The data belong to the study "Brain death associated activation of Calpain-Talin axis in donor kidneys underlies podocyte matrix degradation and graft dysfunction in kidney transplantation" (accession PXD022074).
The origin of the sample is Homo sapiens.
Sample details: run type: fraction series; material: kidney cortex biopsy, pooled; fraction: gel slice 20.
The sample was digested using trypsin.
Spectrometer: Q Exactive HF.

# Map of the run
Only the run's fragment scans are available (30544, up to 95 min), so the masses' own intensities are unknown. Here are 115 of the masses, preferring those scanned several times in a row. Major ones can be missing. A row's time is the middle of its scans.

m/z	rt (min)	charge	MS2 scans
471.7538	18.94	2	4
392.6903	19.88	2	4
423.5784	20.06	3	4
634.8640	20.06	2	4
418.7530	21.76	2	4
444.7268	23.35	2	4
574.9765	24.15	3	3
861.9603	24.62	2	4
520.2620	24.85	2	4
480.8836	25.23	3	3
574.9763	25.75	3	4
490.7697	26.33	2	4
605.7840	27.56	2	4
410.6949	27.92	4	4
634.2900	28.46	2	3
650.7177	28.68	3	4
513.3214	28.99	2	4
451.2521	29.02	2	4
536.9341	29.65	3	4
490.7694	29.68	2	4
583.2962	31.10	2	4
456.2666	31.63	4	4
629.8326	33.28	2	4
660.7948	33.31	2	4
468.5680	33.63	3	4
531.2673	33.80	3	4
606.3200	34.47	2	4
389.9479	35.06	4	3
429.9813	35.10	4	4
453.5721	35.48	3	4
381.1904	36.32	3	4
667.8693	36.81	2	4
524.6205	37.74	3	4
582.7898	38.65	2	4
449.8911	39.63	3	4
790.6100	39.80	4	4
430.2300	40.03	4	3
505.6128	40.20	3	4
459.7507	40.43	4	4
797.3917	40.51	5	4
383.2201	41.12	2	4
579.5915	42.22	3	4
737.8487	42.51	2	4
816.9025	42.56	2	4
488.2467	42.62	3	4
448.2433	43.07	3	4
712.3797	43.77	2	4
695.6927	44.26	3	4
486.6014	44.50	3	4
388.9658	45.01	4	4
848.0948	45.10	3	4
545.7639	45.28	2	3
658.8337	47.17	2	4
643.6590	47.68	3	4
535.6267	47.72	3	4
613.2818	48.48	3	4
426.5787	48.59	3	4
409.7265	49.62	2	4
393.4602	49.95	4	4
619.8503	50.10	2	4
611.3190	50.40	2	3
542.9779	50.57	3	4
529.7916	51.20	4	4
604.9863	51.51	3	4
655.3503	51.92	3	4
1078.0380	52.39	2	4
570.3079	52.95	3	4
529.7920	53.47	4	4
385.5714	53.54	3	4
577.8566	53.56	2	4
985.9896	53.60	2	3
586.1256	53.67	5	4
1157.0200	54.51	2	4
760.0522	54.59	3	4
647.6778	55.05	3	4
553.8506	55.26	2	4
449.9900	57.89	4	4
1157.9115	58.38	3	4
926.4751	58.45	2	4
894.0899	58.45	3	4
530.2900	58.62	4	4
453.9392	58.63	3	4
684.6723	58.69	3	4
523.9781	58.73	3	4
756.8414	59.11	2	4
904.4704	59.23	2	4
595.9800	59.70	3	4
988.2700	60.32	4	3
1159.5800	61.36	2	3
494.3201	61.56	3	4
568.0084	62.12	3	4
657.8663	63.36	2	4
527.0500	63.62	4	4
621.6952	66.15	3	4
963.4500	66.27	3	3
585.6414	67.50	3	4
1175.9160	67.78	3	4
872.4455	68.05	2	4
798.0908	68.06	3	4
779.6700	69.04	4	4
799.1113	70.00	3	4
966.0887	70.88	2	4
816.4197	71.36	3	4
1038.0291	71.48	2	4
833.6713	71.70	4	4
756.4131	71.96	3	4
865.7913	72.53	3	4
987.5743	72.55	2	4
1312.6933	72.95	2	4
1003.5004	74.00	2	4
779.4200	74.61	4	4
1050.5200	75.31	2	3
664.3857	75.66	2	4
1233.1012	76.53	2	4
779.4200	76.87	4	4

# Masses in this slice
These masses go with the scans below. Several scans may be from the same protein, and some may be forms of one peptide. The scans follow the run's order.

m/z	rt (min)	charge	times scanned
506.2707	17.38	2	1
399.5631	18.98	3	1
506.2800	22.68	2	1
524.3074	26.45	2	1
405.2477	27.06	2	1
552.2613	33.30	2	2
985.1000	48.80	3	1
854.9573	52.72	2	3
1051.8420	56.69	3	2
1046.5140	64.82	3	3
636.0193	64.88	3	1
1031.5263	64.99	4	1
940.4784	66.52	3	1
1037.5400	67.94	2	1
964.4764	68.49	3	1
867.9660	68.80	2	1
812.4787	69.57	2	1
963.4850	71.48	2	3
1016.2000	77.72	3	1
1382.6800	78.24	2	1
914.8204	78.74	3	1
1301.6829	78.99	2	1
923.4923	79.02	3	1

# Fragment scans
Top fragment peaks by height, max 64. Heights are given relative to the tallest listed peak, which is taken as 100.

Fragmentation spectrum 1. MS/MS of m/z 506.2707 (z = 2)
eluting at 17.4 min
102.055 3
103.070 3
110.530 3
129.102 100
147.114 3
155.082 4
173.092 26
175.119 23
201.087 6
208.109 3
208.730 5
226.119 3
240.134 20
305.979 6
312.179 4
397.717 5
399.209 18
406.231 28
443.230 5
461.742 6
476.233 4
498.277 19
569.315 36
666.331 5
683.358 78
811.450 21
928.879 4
Proposed sequence: AEKNAVSHR
Conf.: very high, 99%
Alternative assignments: none
Peaks accounted for: 102.055: imm. E; 173.092: a2; 175.119: y1; 201.087: b2; 312.179: y2; 397.717: y7-NH3++; 399.209: y3; 406.231: y7++; 443.230: b4; 461.742: y8-H2O++; 498.277: y4; 569.315: y5; 666.331: y6-NH3; 683.358: y6; 811.450: y7

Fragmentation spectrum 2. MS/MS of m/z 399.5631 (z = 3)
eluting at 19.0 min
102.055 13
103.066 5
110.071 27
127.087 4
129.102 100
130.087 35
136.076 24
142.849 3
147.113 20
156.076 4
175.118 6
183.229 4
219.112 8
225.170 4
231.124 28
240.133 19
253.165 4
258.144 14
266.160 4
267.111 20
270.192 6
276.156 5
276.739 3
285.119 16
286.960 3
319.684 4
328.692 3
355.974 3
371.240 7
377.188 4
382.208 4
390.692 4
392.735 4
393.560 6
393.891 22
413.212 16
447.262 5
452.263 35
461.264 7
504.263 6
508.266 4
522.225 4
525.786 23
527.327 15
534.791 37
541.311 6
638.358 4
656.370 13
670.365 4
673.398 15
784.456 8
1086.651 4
Proposed sequence: KASRILDHEK
Conf.: high, 90%
Alternative assignments: none
Peaks accounted for: 102.055: imm. E; 110.071: imm. H; 129.102: y1-H2O; 130.087: y1-NH3; 147.113: y1; 258.144: y2-H2O; 270.192: internal RI; 276.156: y2; 392.735: b7++; 393.560: precursor-H2O+++; 393.891: precursor-NH3+++; 413.212: y3; 452.263: b8-H2O++; 461.264: b8++; 525.786: b9++; 534.791: y9++; 784.456: b7

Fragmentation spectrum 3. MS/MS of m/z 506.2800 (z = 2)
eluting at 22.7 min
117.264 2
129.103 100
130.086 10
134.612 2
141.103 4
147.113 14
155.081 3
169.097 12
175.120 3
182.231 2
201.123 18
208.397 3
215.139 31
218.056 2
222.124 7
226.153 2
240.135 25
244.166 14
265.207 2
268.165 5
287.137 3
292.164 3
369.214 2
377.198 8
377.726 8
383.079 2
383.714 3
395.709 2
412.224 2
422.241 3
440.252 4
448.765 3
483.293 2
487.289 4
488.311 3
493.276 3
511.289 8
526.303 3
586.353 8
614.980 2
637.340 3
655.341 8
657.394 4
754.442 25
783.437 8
Proposed sequence: none found

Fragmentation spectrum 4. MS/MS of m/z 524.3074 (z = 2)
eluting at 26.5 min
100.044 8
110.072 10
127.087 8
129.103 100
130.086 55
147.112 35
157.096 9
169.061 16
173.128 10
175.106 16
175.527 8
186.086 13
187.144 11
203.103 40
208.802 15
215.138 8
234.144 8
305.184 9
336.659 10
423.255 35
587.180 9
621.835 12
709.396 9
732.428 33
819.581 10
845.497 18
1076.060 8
Proposed sequence: TTLGKELASK
Conf.: very high, 99%
Alternative assignments: none
Peaks accounted for: 129.103: y1-H2O; 130.086: y1-NH3; 147.112: y1; 175.106: a2; 187.144: internal TL-CO; 203.103: b2; 215.138: internal TL; 234.144: y2; 305.184: y3; 423.255: y8++; 732.428: y7; 845.497: y8

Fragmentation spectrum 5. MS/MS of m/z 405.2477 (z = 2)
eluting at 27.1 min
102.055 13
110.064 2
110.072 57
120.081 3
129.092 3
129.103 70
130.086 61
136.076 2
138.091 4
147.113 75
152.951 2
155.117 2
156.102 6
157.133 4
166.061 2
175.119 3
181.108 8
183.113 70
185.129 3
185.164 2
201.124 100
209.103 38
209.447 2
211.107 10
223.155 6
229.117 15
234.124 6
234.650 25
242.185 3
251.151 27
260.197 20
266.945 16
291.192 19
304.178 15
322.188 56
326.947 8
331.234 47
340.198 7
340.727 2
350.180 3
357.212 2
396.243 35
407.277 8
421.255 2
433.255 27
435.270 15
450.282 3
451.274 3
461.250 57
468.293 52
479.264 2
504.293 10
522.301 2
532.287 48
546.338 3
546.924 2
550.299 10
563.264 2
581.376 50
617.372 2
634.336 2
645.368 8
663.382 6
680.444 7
Proposed sequence: EVLHALK
Conf.: very high, 99%
Alternative assignments: none
Peaks accounted for: 102.055: a1; 110.072: imm. H; 129.103: y1-H2O; 130.086: y1-NH3; 147.113: y1; 157.133: internal AL-CO; 181.108: internal HA-CO; 185.129: internal AL; 201.124: a2; 209.103: internal HA; 211.107: b2-H2O; 223.155: internal LH-CO; 229.117: b2; 234.650: y4++; 242.185: y2-H2O; 251.151: internal LH; 260.197: y2; 291.192: y5++; 322.188: internal LHA; 331.234: y3; 340.727: y6++; 396.243: precursor-H2O++; 421.255: internal VLHA; 435.270: internal LHAL; 450.282: y4-H2O; 461.250: b4-H2O; 468.293: y4; 479.264: b4; 522.301: a5; 532.287: b5-H2O; 550.299: b5; 581.376: y5; 645.368: b6-H2O; 663.382: b6; 680.444: y6

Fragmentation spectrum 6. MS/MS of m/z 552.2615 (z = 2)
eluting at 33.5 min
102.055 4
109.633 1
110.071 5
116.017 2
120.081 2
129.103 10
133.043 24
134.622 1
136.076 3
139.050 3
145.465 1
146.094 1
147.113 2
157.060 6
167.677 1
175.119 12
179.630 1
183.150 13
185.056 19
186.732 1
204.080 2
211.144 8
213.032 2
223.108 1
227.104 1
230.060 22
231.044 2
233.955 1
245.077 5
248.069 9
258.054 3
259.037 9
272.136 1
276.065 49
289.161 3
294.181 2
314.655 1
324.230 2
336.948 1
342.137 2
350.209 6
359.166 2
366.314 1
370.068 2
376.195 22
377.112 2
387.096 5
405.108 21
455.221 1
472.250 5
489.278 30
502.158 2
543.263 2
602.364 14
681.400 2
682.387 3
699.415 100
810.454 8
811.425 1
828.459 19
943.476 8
Proposed sequence: C[+57.0215]DEPILSNR
Conf.: very high, 99%
Alternative assignments: none
Peaks accounted for: 102.055: imm. E; 133.043: a1; 175.119: y1; 183.150: internal PI-CO; 211.144: internal PI; 227.104: internal EP; 245.077: internal DE; 248.069: a2; 258.054: b2-H2O; 272.136: y2-NH3; 276.065: b2; 289.161: y2; 324.230: internal PIL; 350.209: y6++; 359.166: y3-NH3; 376.195: y3; 377.112: a3; 387.096: b3-H2O; 405.108: b3; 472.250: y8++; 489.278: y4; 502.158: b4; 543.263: precursor-H2O++; 602.364: y5; 681.400: y6-H2O; 682.387: y6-NH3; 699.415: y6; 810.454: y7-H2O; 811.425: y7-NH3; 828.459: y7; 943.476: y8

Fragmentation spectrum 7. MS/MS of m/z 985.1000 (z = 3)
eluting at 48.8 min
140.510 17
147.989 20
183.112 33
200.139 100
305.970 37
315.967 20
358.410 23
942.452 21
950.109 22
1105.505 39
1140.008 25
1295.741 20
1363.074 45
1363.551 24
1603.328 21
Proposed sequence: QVSTEEAQAWC[+57.0215]RDNGDYPYFETSAK picked at isotope +1
Conf.: low, 55%
Alternative assignments: something unlisted, low, 45%
Peaks accounted for: 200.139: a2; 942.452: y8; 1105.505: y9; 1140.008: y19++; 1363.074: y23++

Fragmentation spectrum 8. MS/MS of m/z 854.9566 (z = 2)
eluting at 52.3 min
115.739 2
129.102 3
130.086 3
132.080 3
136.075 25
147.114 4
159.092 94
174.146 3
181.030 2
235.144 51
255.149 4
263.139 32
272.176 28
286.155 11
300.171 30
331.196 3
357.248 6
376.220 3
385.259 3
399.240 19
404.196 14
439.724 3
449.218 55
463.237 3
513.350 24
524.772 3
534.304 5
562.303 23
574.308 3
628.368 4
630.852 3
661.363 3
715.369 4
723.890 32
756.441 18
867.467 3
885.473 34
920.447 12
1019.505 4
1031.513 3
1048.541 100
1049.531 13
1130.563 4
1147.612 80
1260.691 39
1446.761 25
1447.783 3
Proposed sequence: YVWLVYEQDRPLK
Conf.: very high, 99%
Alternative assignments: none
Peaks accounted for: 129.102: y1-H2O; 130.086: y1-NH3; 136.075: imm. Y; 147.114: y1; 159.092: imm. W; 235.144: a2; 263.139: b2; 272.176: internal WL-CO; 286.155: internal VW; 300.171: internal WL; 357.248: y3; 376.220: internal LVY; 399.240: internal VWL; 449.218: b3; 513.350: y4; 524.772: y8++; 534.304: a4; 562.303: b4; 574.308: y9++; 628.368: y5; 630.852: y10++; 661.363: b5; 715.369: y11-NH3++; 723.890: y11++; 756.441: y6; 867.467: y7-H2O; 885.473: y7; 1031.513: y8-NH3; 1048.541: y8; 1147.612: y9; 1260.691: y10; 1446.761: y11

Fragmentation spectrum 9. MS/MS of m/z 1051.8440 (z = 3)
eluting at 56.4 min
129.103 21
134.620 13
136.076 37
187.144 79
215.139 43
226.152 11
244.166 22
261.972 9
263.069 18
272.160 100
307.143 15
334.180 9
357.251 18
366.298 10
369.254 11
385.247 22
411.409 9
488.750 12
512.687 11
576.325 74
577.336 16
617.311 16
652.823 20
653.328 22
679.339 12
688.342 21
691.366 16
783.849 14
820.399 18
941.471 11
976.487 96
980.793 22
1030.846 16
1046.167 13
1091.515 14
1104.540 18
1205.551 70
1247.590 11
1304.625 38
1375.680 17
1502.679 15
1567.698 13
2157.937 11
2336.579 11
Proposed sequence: TLGLYGKDQQEAALVDM[+15.9949]VNDGVEDLRC[+57.0215]K
Conf.: very high, 99%
Alternative assignments: none
Peaks accounted for: 129.103: y1-H2O; 136.076: imm. Y; 187.144: a2; 215.139: b2; 244.166: a3; 263.069: internal DM[+15.9949]; 272.160: b3; 307.143: y2; 357.251: a4; 385.247: b4; 488.750: b9++; 576.325: y4; 617.311: b11++; 652.823: b12++; 653.328: b12++ M+1; 679.339: b13-H2O++; 688.342: b13++; 691.366: y5; 783.849: y13++; 820.399: y6; 976.487: y8; 1046.167: precursor-NH3+++; 1091.515: y9; 1205.551: y10; 1304.625: b12; 1375.680: b13; 1502.679: y13-CH4SO

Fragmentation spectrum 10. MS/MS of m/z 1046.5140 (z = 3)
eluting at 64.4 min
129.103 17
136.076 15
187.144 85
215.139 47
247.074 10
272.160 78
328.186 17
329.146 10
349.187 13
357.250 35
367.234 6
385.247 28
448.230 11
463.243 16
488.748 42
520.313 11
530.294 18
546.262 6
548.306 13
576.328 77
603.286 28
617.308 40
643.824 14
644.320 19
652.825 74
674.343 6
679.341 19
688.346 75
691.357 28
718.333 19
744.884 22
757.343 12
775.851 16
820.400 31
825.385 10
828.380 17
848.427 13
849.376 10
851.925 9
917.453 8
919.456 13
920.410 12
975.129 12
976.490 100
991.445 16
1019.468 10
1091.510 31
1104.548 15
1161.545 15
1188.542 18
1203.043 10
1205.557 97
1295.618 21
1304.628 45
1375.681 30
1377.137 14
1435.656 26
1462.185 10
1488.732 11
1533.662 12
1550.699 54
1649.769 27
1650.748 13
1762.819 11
Compared with scan 9, the neutral mass is about 15.99 Da lighter. The peaks in common include scan 9's b12++, b13, b13++, y4, y5, y6, y9 and y10. Moved by the same mass, divided by the ion's charge: that scan's y13++ to 775.851.
Proposed sequence: TLGLYGKDQQEAALVDMVNDGVEDLRC[+57.0215]K
Conf.: very high, 99%
Alternative assignments: none
Peaks accounted for: 129.103: y1-H2O; 136.076: imm. Y; 187.144: a2; 215.139: b2; 247.074: internal DM; 272.160: b3; 328.186: internal LVD; 329.146: internal QEA; 349.187: internal YGK; 357.250: a4; 367.234: b4-H2O; 385.247: b4; 463.243: y3; 488.748: y8++; 520.313: a5; 530.294: b5-H2O; 546.262: y9++; 548.306: b5; 576.328: y4; 603.286: y10++; 617.308: b11++; 643.824: b12-H2O++; 644.320: b12-NH3++; 652.825: b12++; 679.341: b13-H2O++; 688.346: b13++; 691.357: y5; 718.333: y12++; 744.884: b14++; 775.851: y13++; 820.400: y6; 825.385: y14++; 851.925: b16++; 917.453: b17++; 919.456: y7; 975.129: y26+++; 976.490: b9; 1091.510: y9; 1104.548: b10; 1188.542: y10-NH3; 1203.043: y21++; 1205.557: y10; 1295.618: y23++; 1304.628: b12; 1375.681: b13; 1377.137: y24++; 1435.656: y12; 1462.185: y26++; 1533.662: y13-NH3; 1550.699: y13; 1649.769: y14; 1762.819: y15

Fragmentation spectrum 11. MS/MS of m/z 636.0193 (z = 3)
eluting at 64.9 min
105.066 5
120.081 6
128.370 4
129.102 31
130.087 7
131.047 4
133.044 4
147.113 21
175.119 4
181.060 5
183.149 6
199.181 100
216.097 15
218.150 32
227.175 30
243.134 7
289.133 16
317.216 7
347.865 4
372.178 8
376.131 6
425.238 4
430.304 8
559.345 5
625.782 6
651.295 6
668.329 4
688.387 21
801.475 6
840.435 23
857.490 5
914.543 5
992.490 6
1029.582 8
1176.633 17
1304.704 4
Proposed sequence: LLSQC[+57.0215]KFDLLEELVAK
Conf.: very high, 99%
Alternative assignments: none
Peaks accounted for: 120.081: imm. F; 129.102: y1-H2O; 130.087: y1-NH3; 133.044: imm. C(cam); 147.113: y1; 199.181: a2; 216.097: internal SQ; 218.150: y2; 227.175: b2; 243.134: internal LE; 289.133: internal C[+57.0215]K; 317.216: y3; 372.178: internal LEE; 376.131: internal SQC[+57.0215]; 425.238: b4-NH3; 430.304: y4; 559.345: y5; 688.387: y6; 801.475: y7; 840.435: y14++; 914.543: y8; 992.490: b8; 1029.582: y9; 1176.633: y10

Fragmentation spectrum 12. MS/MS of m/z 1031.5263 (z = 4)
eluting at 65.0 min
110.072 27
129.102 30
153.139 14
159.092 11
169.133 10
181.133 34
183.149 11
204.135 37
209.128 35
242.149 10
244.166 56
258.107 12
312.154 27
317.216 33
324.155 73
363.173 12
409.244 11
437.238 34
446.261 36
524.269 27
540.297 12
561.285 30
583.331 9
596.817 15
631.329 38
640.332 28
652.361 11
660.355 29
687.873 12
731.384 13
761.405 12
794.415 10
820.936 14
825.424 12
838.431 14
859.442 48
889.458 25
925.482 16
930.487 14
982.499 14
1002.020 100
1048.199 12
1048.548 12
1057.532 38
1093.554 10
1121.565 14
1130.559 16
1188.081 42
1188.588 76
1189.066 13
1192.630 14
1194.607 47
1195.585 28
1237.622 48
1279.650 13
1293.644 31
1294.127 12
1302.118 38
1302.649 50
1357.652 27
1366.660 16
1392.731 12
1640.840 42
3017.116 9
Proposed sequence: LDISDLPAVSNPGLTQILVEEMLPNC[+57.0215]EVVGVDWAEGLK picked at isotope +2
Conf.: low, 45%
Alternative assignments: LDISDLPAVSNPGLTQILVEEMLPN[+0.9840]C[+57.0215]EVVGVDWAEGLK picked at isotope +1, very low, 10%; something unlisted, low, 45%
Peaks accounted for (best match): 129.102: y1-H2O; 159.092: imm. W; 317.216: y3; 446.261: y4; 825.424: b8; 1279.650: b13; 1392.731: b14

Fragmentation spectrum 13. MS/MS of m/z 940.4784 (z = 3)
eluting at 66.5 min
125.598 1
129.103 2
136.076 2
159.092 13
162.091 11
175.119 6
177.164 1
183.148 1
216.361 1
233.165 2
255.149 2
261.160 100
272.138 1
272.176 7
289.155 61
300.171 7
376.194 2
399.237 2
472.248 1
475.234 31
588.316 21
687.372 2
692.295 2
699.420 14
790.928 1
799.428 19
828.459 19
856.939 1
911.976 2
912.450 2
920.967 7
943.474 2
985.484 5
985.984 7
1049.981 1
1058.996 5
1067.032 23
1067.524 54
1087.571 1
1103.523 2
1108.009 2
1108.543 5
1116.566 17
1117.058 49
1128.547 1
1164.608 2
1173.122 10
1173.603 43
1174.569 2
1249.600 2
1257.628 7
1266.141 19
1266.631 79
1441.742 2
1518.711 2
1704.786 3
Against scan 6, this peptide measures about 1715.90 Da heavier. Recurring here: that scan's y1, y3, y6, y7, y8 and y8++.
Proposed sequence: [+26.0157]-YVWLVYEQDRPLKC[+57.0215]DEPILSNR
Conf.: high, 85%
Alternative assignments: something unlisted, very low, 15%
Peaks accounted for: 136.076: imm. Y; 159.092: imm. W; 162.091: a1; 175.119: y1; 261.160: a2; 272.138: y2-NH3; 272.176: internal WL-CO; 289.155: b2; 300.171: internal WL; 376.194: y3; 399.237: internal VWL; 472.248: y8++; 475.234: b3; 588.316: b4; 699.420: y6; 790.928: y13-NH3++; 799.428: y13++; 828.459: y7; 856.939: y14++; 911.976: y15-H2O++; 912.450: y15-NH3++; 920.967: y15++; 943.474: y8; 985.484: y16++; 985.984: y16++ M+1; 1067.032: y17++; 1103.523: y9; 1116.566: y18++; 1164.608: y19-NH3++; 1173.122: y19++; 1257.628: b20-NH3++; 1266.141: b20++; 1441.742: y12

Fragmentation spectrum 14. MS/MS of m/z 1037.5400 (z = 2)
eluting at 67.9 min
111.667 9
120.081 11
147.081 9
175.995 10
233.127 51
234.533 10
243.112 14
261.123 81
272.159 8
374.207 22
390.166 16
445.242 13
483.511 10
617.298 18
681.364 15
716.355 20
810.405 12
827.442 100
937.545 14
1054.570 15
Proposed sequence: [+42.0106]-AFLASPEYVNLPINGNGKQ
Conf.: low, 40%
Alternative assignments: something unlisted, low, 60%
Peaks accounted for: 120.081: imm. F; 233.127: a2; 243.112: b2-H2O; 261.123: b2; 272.159: internal LAS; 374.207: b3; 390.166: internal PEY; 445.242: b4; 617.298: y6; 810.405: y8-NH3; 827.442: y8; 1054.570: y10

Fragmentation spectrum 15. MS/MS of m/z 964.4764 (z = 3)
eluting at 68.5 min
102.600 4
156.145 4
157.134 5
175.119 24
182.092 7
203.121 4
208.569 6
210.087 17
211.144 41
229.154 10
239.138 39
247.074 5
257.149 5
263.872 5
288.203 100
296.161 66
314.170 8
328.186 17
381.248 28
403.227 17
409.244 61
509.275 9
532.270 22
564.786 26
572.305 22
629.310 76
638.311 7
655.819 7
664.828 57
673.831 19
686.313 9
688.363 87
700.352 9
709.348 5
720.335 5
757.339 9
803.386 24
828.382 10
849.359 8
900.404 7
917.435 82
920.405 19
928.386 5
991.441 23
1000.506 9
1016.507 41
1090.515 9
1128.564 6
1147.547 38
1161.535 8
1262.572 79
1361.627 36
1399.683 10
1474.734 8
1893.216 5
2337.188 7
Proposed sequence: [+42.0106]-TLGLYGKDQQEAALVDMVNDGVEDLR
Conf.: high, 85%
Alternative assignments: something unlisted, very low, 15%
Peaks accounted for: 175.119: y1; 229.154: a2; 239.138: b2-H2O; 247.074: internal DM; 257.149: b2; 288.203: y2; 296.161: b3-H2O; 314.170: b3; 328.186: internal LVD; 403.227: y3; 409.244: b4-H2O; 532.270: y4; 564.786: b10-H2O++; 572.305: b5-H2O; 629.310: b11-H2O++; 638.311: b11++; 664.828: b12-H2O++; 673.831: b12++; 688.363: y6; 700.352: b13-H2O++; 709.348: b13++; 803.386: y7; 900.404: y8-NH3; 917.435: y8; 1000.506: b9-H2O; 1016.507: y9; 1128.564: b10-H2O; 1147.547: y10; 1262.572: y11; 1361.627: y12; 1399.683: b13-H2O; 1474.734: y13

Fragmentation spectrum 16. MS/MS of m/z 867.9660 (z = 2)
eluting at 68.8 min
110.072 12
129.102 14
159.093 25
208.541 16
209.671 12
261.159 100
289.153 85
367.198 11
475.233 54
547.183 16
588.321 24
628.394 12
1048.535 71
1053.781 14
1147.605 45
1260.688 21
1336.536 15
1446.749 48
Proposed sequence: [+26.0157]-YVWLVYEQDRPLK
Conf.: very low, 35%
Alternative assignments: something unlisted, moderate, 65%
Peaks accounted for: 129.102: y1-H2O; 159.093: imm. W; 261.159: a2; 289.153: b2; 475.233: b3; 588.321: b4; 1048.535: y8; 1147.605: y9; 1260.688: y10

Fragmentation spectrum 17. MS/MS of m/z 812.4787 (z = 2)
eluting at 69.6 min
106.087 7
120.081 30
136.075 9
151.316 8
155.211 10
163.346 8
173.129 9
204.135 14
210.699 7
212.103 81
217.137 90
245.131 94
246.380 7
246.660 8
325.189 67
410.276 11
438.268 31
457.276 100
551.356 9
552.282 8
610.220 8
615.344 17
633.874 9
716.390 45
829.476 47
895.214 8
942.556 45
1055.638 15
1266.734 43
Proposed sequence: MLLPNILLTGTPGVGK
Conf.: very high, 99%
Alternative assignments: none
Peaks accounted for: 204.135: y2; 212.103: internal PN; 217.137: a2; 245.131: b2; 325.189: internal LPN; 438.268: internal LLPN; 457.276: y5; 551.356: internal PNILL; 552.282: b5-NH3; 615.344: y7; 633.874: y13++; 716.390: y8; 829.476: y9; 942.556: y10; 1055.638: y11; 1266.734: y13

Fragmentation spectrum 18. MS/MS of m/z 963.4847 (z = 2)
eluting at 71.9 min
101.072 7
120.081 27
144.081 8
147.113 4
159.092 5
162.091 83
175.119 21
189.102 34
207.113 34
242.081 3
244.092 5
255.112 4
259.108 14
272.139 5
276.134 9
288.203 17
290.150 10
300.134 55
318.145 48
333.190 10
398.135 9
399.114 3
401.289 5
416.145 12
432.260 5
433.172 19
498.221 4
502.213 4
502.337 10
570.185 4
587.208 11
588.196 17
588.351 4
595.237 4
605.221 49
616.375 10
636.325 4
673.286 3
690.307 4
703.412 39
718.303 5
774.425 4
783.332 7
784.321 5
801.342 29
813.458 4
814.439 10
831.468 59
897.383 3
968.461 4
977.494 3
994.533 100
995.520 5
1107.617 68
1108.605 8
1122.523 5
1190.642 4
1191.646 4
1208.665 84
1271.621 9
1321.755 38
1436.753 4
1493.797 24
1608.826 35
Proposed sequence: [+42.0106]-FQDGDLTLYQSNTILR
Conf.: moderate, 70%
Alternative assignments: something unlisted, very low, 30%
Peaks accounted for: 101.072: imm. Q; 120.081: imm. F; 162.091: a1; 175.119: y1; 244.092: internal QD; 288.203: y2; 290.150: a2; 300.134: b2-H2O; 318.145: b2; 401.289: y3; 416.145: b3-NH3; 433.172: b3; 502.337: y4; 587.208: b5-H2O; 588.196: b5-NH3; 605.221: b5; 616.375: y5; 690.307: a6; 703.412: y6; 718.303: b6; 801.342: b7-H2O; 813.458: y7-H2O; 814.439: y7-NH3; 831.468: y7; 994.533: y8; 1107.617: y9; 1191.646: y10-NH3; 1208.665: y10; 1321.755: y11; 1493.797: y13; 1608.826: y14

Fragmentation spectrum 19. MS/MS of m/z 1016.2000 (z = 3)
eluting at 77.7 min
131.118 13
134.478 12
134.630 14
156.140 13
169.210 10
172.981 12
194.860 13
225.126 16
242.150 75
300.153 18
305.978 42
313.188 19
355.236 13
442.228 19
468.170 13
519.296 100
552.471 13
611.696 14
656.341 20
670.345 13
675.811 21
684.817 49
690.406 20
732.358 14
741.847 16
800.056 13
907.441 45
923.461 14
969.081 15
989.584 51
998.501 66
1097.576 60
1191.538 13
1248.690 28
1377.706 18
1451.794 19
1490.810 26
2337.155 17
Proposed sequence: M[+15.9949]RQSGAFLSTSEGLILQLVGDAVHPQFK picked at isotope +1
Conf.: high, 90%
Alternative assignments: none
Peaks accounted for: 242.150: internal LQ; 300.153: internal EGL; 519.296: y4; 656.341: y5; 675.811: b13-H2O++; 684.817: b13++; 732.358: b14-H2O++; 907.441: b8; 923.461: y8-H2O; 998.501: y9; 1097.576: y10; 1451.794: y13

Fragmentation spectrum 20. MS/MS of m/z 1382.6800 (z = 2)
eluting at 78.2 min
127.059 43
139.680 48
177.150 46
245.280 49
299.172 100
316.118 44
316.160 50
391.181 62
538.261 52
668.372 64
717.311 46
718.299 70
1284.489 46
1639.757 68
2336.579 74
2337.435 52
Proposed sequence: NALAANIDEIVFTSTGDISIYYDEK picked at isotope +2
Conf.: low, 60%
Alternative assignments: something unlisted, low, 40%
Peaks accounted for: 299.172: b3; 391.181: y3; 538.261: b6-NH3; 668.372: b7; 717.311: y5

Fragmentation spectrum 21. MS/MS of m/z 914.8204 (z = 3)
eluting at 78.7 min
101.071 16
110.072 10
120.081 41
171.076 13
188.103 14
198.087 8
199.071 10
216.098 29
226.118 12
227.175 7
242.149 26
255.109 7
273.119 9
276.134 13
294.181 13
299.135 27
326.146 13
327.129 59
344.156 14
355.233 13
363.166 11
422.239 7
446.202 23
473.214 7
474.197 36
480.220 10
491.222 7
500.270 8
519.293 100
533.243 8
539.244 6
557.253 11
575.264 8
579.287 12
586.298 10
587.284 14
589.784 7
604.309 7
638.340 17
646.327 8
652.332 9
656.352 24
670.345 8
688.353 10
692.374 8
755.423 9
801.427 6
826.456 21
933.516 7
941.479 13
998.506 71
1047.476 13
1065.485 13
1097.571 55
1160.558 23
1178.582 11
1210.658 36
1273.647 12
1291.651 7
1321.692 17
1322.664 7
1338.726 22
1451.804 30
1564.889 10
Proposed sequence: QSGAFLSTSEGLILQLVGDAVHPQFK
Conf.: very high, 99%
Alternative assignments: none
Peaks accounted for: 101.071: a1; 110.072: imm. H; 120.081: imm. F; 188.103: a2; 198.087: b2-H2O; 199.071: b2-NH3; 216.098: b2; 226.118: internal PQ; 227.175: internal LI; 242.149: internal LQ; 255.109: b3-H2O; 273.119: b3; 276.134: internal QF; 294.181: y2; 326.146: b4-H2O; 327.129: b4-NH3; 344.156: b4; 355.233: internal ILQ; 363.166: internal SGAF; 422.239: y3; 473.214: b5-H2O; 474.197: b5-NH3; 491.222: b5; 519.293: y4; 586.298: b6-H2O; 587.284: b6-NH3; 604.309: b6; 656.352: y5; 755.423: y6; 826.456: y7; 941.479: y8; 998.506: y9; 1047.476: b11-H2O; 1065.485: b11; 1097.571: y10; 1160.558: b12-H2O; 1210.658: y11; 1273.647: b13-H2O; 1291.651: b13; 1321.692: y12-NH3; 1338.726: y12; 1451.804: y13; 1564.889: y14

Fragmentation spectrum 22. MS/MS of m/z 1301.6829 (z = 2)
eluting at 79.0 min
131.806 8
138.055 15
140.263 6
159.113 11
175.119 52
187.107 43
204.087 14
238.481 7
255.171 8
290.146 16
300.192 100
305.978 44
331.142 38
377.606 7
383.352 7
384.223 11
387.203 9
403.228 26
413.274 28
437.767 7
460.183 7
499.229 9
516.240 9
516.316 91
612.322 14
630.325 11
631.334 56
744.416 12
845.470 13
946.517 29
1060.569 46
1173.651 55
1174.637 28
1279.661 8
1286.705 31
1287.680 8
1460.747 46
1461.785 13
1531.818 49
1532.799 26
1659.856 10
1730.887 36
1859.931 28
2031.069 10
Proposed sequence: SVLLC[+57.0215]GIEAQAC[+71.0371]ILNTTLDLLDR
Conf.: moderate, 70%
Alternative assignments: something unlisted, very low, 30%
Peaks accounted for: 159.113: a2; 175.119: y1; 187.107: b2; 290.146: y2; 300.192: b3; 331.142: internal LC[+57.0215]G; 387.203: internal LLC[+57.0215]; 403.228: y3; 413.274: b4; 460.183: internal C[+57.0215]GIE; 516.316: y4; 612.322: b6-H2O; 630.325: b6; 631.334: y5; 744.416: y6; 845.470: y7; 946.517: y8; 1060.569: y9; 1173.651: y10; 1531.818: y13; 1659.856: y14; 1730.887: y15; 1859.931: y16

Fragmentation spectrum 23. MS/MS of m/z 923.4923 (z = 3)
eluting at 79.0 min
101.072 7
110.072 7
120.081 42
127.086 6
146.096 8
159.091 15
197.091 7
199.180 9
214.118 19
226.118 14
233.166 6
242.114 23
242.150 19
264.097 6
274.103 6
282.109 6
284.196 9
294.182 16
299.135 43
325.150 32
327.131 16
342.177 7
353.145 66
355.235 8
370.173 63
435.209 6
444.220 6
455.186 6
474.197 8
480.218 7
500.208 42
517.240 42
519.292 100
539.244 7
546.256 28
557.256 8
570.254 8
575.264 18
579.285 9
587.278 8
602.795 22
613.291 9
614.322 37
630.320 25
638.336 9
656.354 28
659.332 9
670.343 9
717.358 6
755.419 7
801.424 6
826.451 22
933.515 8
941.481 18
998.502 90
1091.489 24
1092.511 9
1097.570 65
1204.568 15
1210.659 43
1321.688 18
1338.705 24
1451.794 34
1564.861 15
Relative to scan 21, this peptide measures about 26.02 Da heavier. The peaks in common include that scan's y7, y8, y9, y10, y11, y12, y13 and y14. Shifted by that mass: that scan's b2 to 242.114, b3 to 299.135, b4 to 370.173, b5 to 517.240, b6 to 630.320.
Proposed sequence: [+26.0157]-QSGAFLSTSEGLILQLVGDAVHPQFK
Conf.: high, 90%
Alternative assignments: none
Peaks accounted for: 101.072: imm. Q; 110.072: imm. H; 120.081: imm. F; 127.086: a1; 214.118: a2; 226.118: internal PQ; 242.114: b2; 242.150: internal LQ; 274.103: internal SEG; 282.109: b3-NH3; 284.196: internal GLI; 294.182: y2; 299.135: b3; 342.177: a4; 353.145: b4-NH3; 355.235: internal ILQ; 370.173: b4; 500.208: b5-NH3; 517.240: b5; 519.292: y4; 613.291: b6-NH3; 630.320: b6; 656.354: y5; 717.358: b7; 755.419: y6; 826.451: y7; 941.481: y8; 998.502: y9; 1091.489: b11; 1097.570: y10; 1204.568: b12; 1210.659: y11; 1321.688: y12-NH3; 1338.705: y12; 1451.794: y13; 1564.861: y14

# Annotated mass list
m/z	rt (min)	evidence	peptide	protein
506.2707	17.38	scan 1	AEKNAVSHR	ITPA
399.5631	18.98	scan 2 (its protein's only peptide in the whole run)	KASRILDHEK	ZNF704 (rests on one peptide)
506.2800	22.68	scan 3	unlabelled	-
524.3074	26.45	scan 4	TTLGKELASK	AK6
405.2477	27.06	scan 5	EVLHALK	MAIP1
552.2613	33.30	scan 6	C[+57.0215]DEPILSNR	PEBP1
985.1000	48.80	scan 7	QVSTEEAQAWC[+57.0215]RDNGDYPYFETSAK picked at isotope +1 (uncertain)	RAB9A, if the peptide is right
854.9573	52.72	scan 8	YVWLVYEQDRPLK	PEBP1
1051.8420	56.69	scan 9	TLGLYGKDQQEAALVDM[+15.9949]VNDGVEDLRC[+57.0215]K	GSTP1
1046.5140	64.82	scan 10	TLGLYGKDQQEAALVDMVNDGVEDLRC[+57.0215]K	GSTP1
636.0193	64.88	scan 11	LLSQC[+57.0215]KFDLLEELVAK	MAIP1
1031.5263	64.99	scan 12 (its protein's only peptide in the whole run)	LDISDLPAVSNPGLTQILVEEMLPNC[+57.0215]EVVGVDWAEGLK picked at isotope +2 (only a guess)	DMAC2, if the peptide is right (rests on one peptide)
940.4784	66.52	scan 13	[+26.0157]-YVWLVYEQDRPLKC[+57.0215]DEPILSNR	PEBP1
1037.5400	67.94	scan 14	[+42.0106]-AFLASPEYVNLPINGNGKQ (only a guess)	GSTP1, if the peptide is right
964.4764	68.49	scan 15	[+42.0106]-TLGLYGKDQQEAALVDMVNDGVEDLR	GSTP1
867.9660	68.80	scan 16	[+26.0157]-YVWLVYEQDRPLK (only a guess)	PEBP1, if the peptide is right
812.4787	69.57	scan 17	MLLPNILLTGTPGVGK	AK6
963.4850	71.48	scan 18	[+42.0106]-FQDGDLTLYQSNTILR (uncertain)	GSTP1, if the peptide is right
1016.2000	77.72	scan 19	M[+15.9949]RQSGAFLSTSEGLILQLVGDAVHPQFK picked at isotope +1	ISOC2
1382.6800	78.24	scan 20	NALAANIDEIVFTSTGDISIYYDEK picked at isotope +2 (uncertain)	MAIP1, if the peptide is right
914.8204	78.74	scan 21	QSGAFLSTSEGLILQLVGDAVHPQFK	ISOC2
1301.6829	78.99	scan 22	SVLLC[+57.0215]GIEAQAC[+71.0371]ILNTTLDLLDR (uncertain)	ISOC2, if the peptide is right
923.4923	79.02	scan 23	[+26.0157]-QSGAFLSTSEGLILQLVGDAVHPQFK	ISOC2

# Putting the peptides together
- Scans 4 and 17: 2 peptides of Adenylate kinase isoenzyme 6 (AK6, Q9Y3D8). These scans cover residues 1-26 of its 172 residues.
- Scans 5 and 11: 2 peptides of m-AAA protease-interacting protein 1, mitochondrial (MAIP1, Q8WWC4). These scans cover residues 158-180 of its 291 residues. Scan 20 may belong here too.
- Scans 6, 8 and 13: 3 peptides of Phosphatidylethanolamine-binding protein 1 (PEBP1, P30086). These scans cover residues 120-141 of its 187 residues. Scan 16 may belong here too.
- Scans 9, 10 and 15: 2 peptides of Glutathione S-transferase P (GSTP1, P09211). These scans cover residues 76-103 of its 210 residues. Scans 14 and 18 may belong here too.
- Scans 19, 21 and 23: 2 peptides of Isochorismatase domain-containing protein 2 (ISOC2, Q96AB3). These scans cover residues 151-178 of its 205 residues. Scan 22 may belong here too.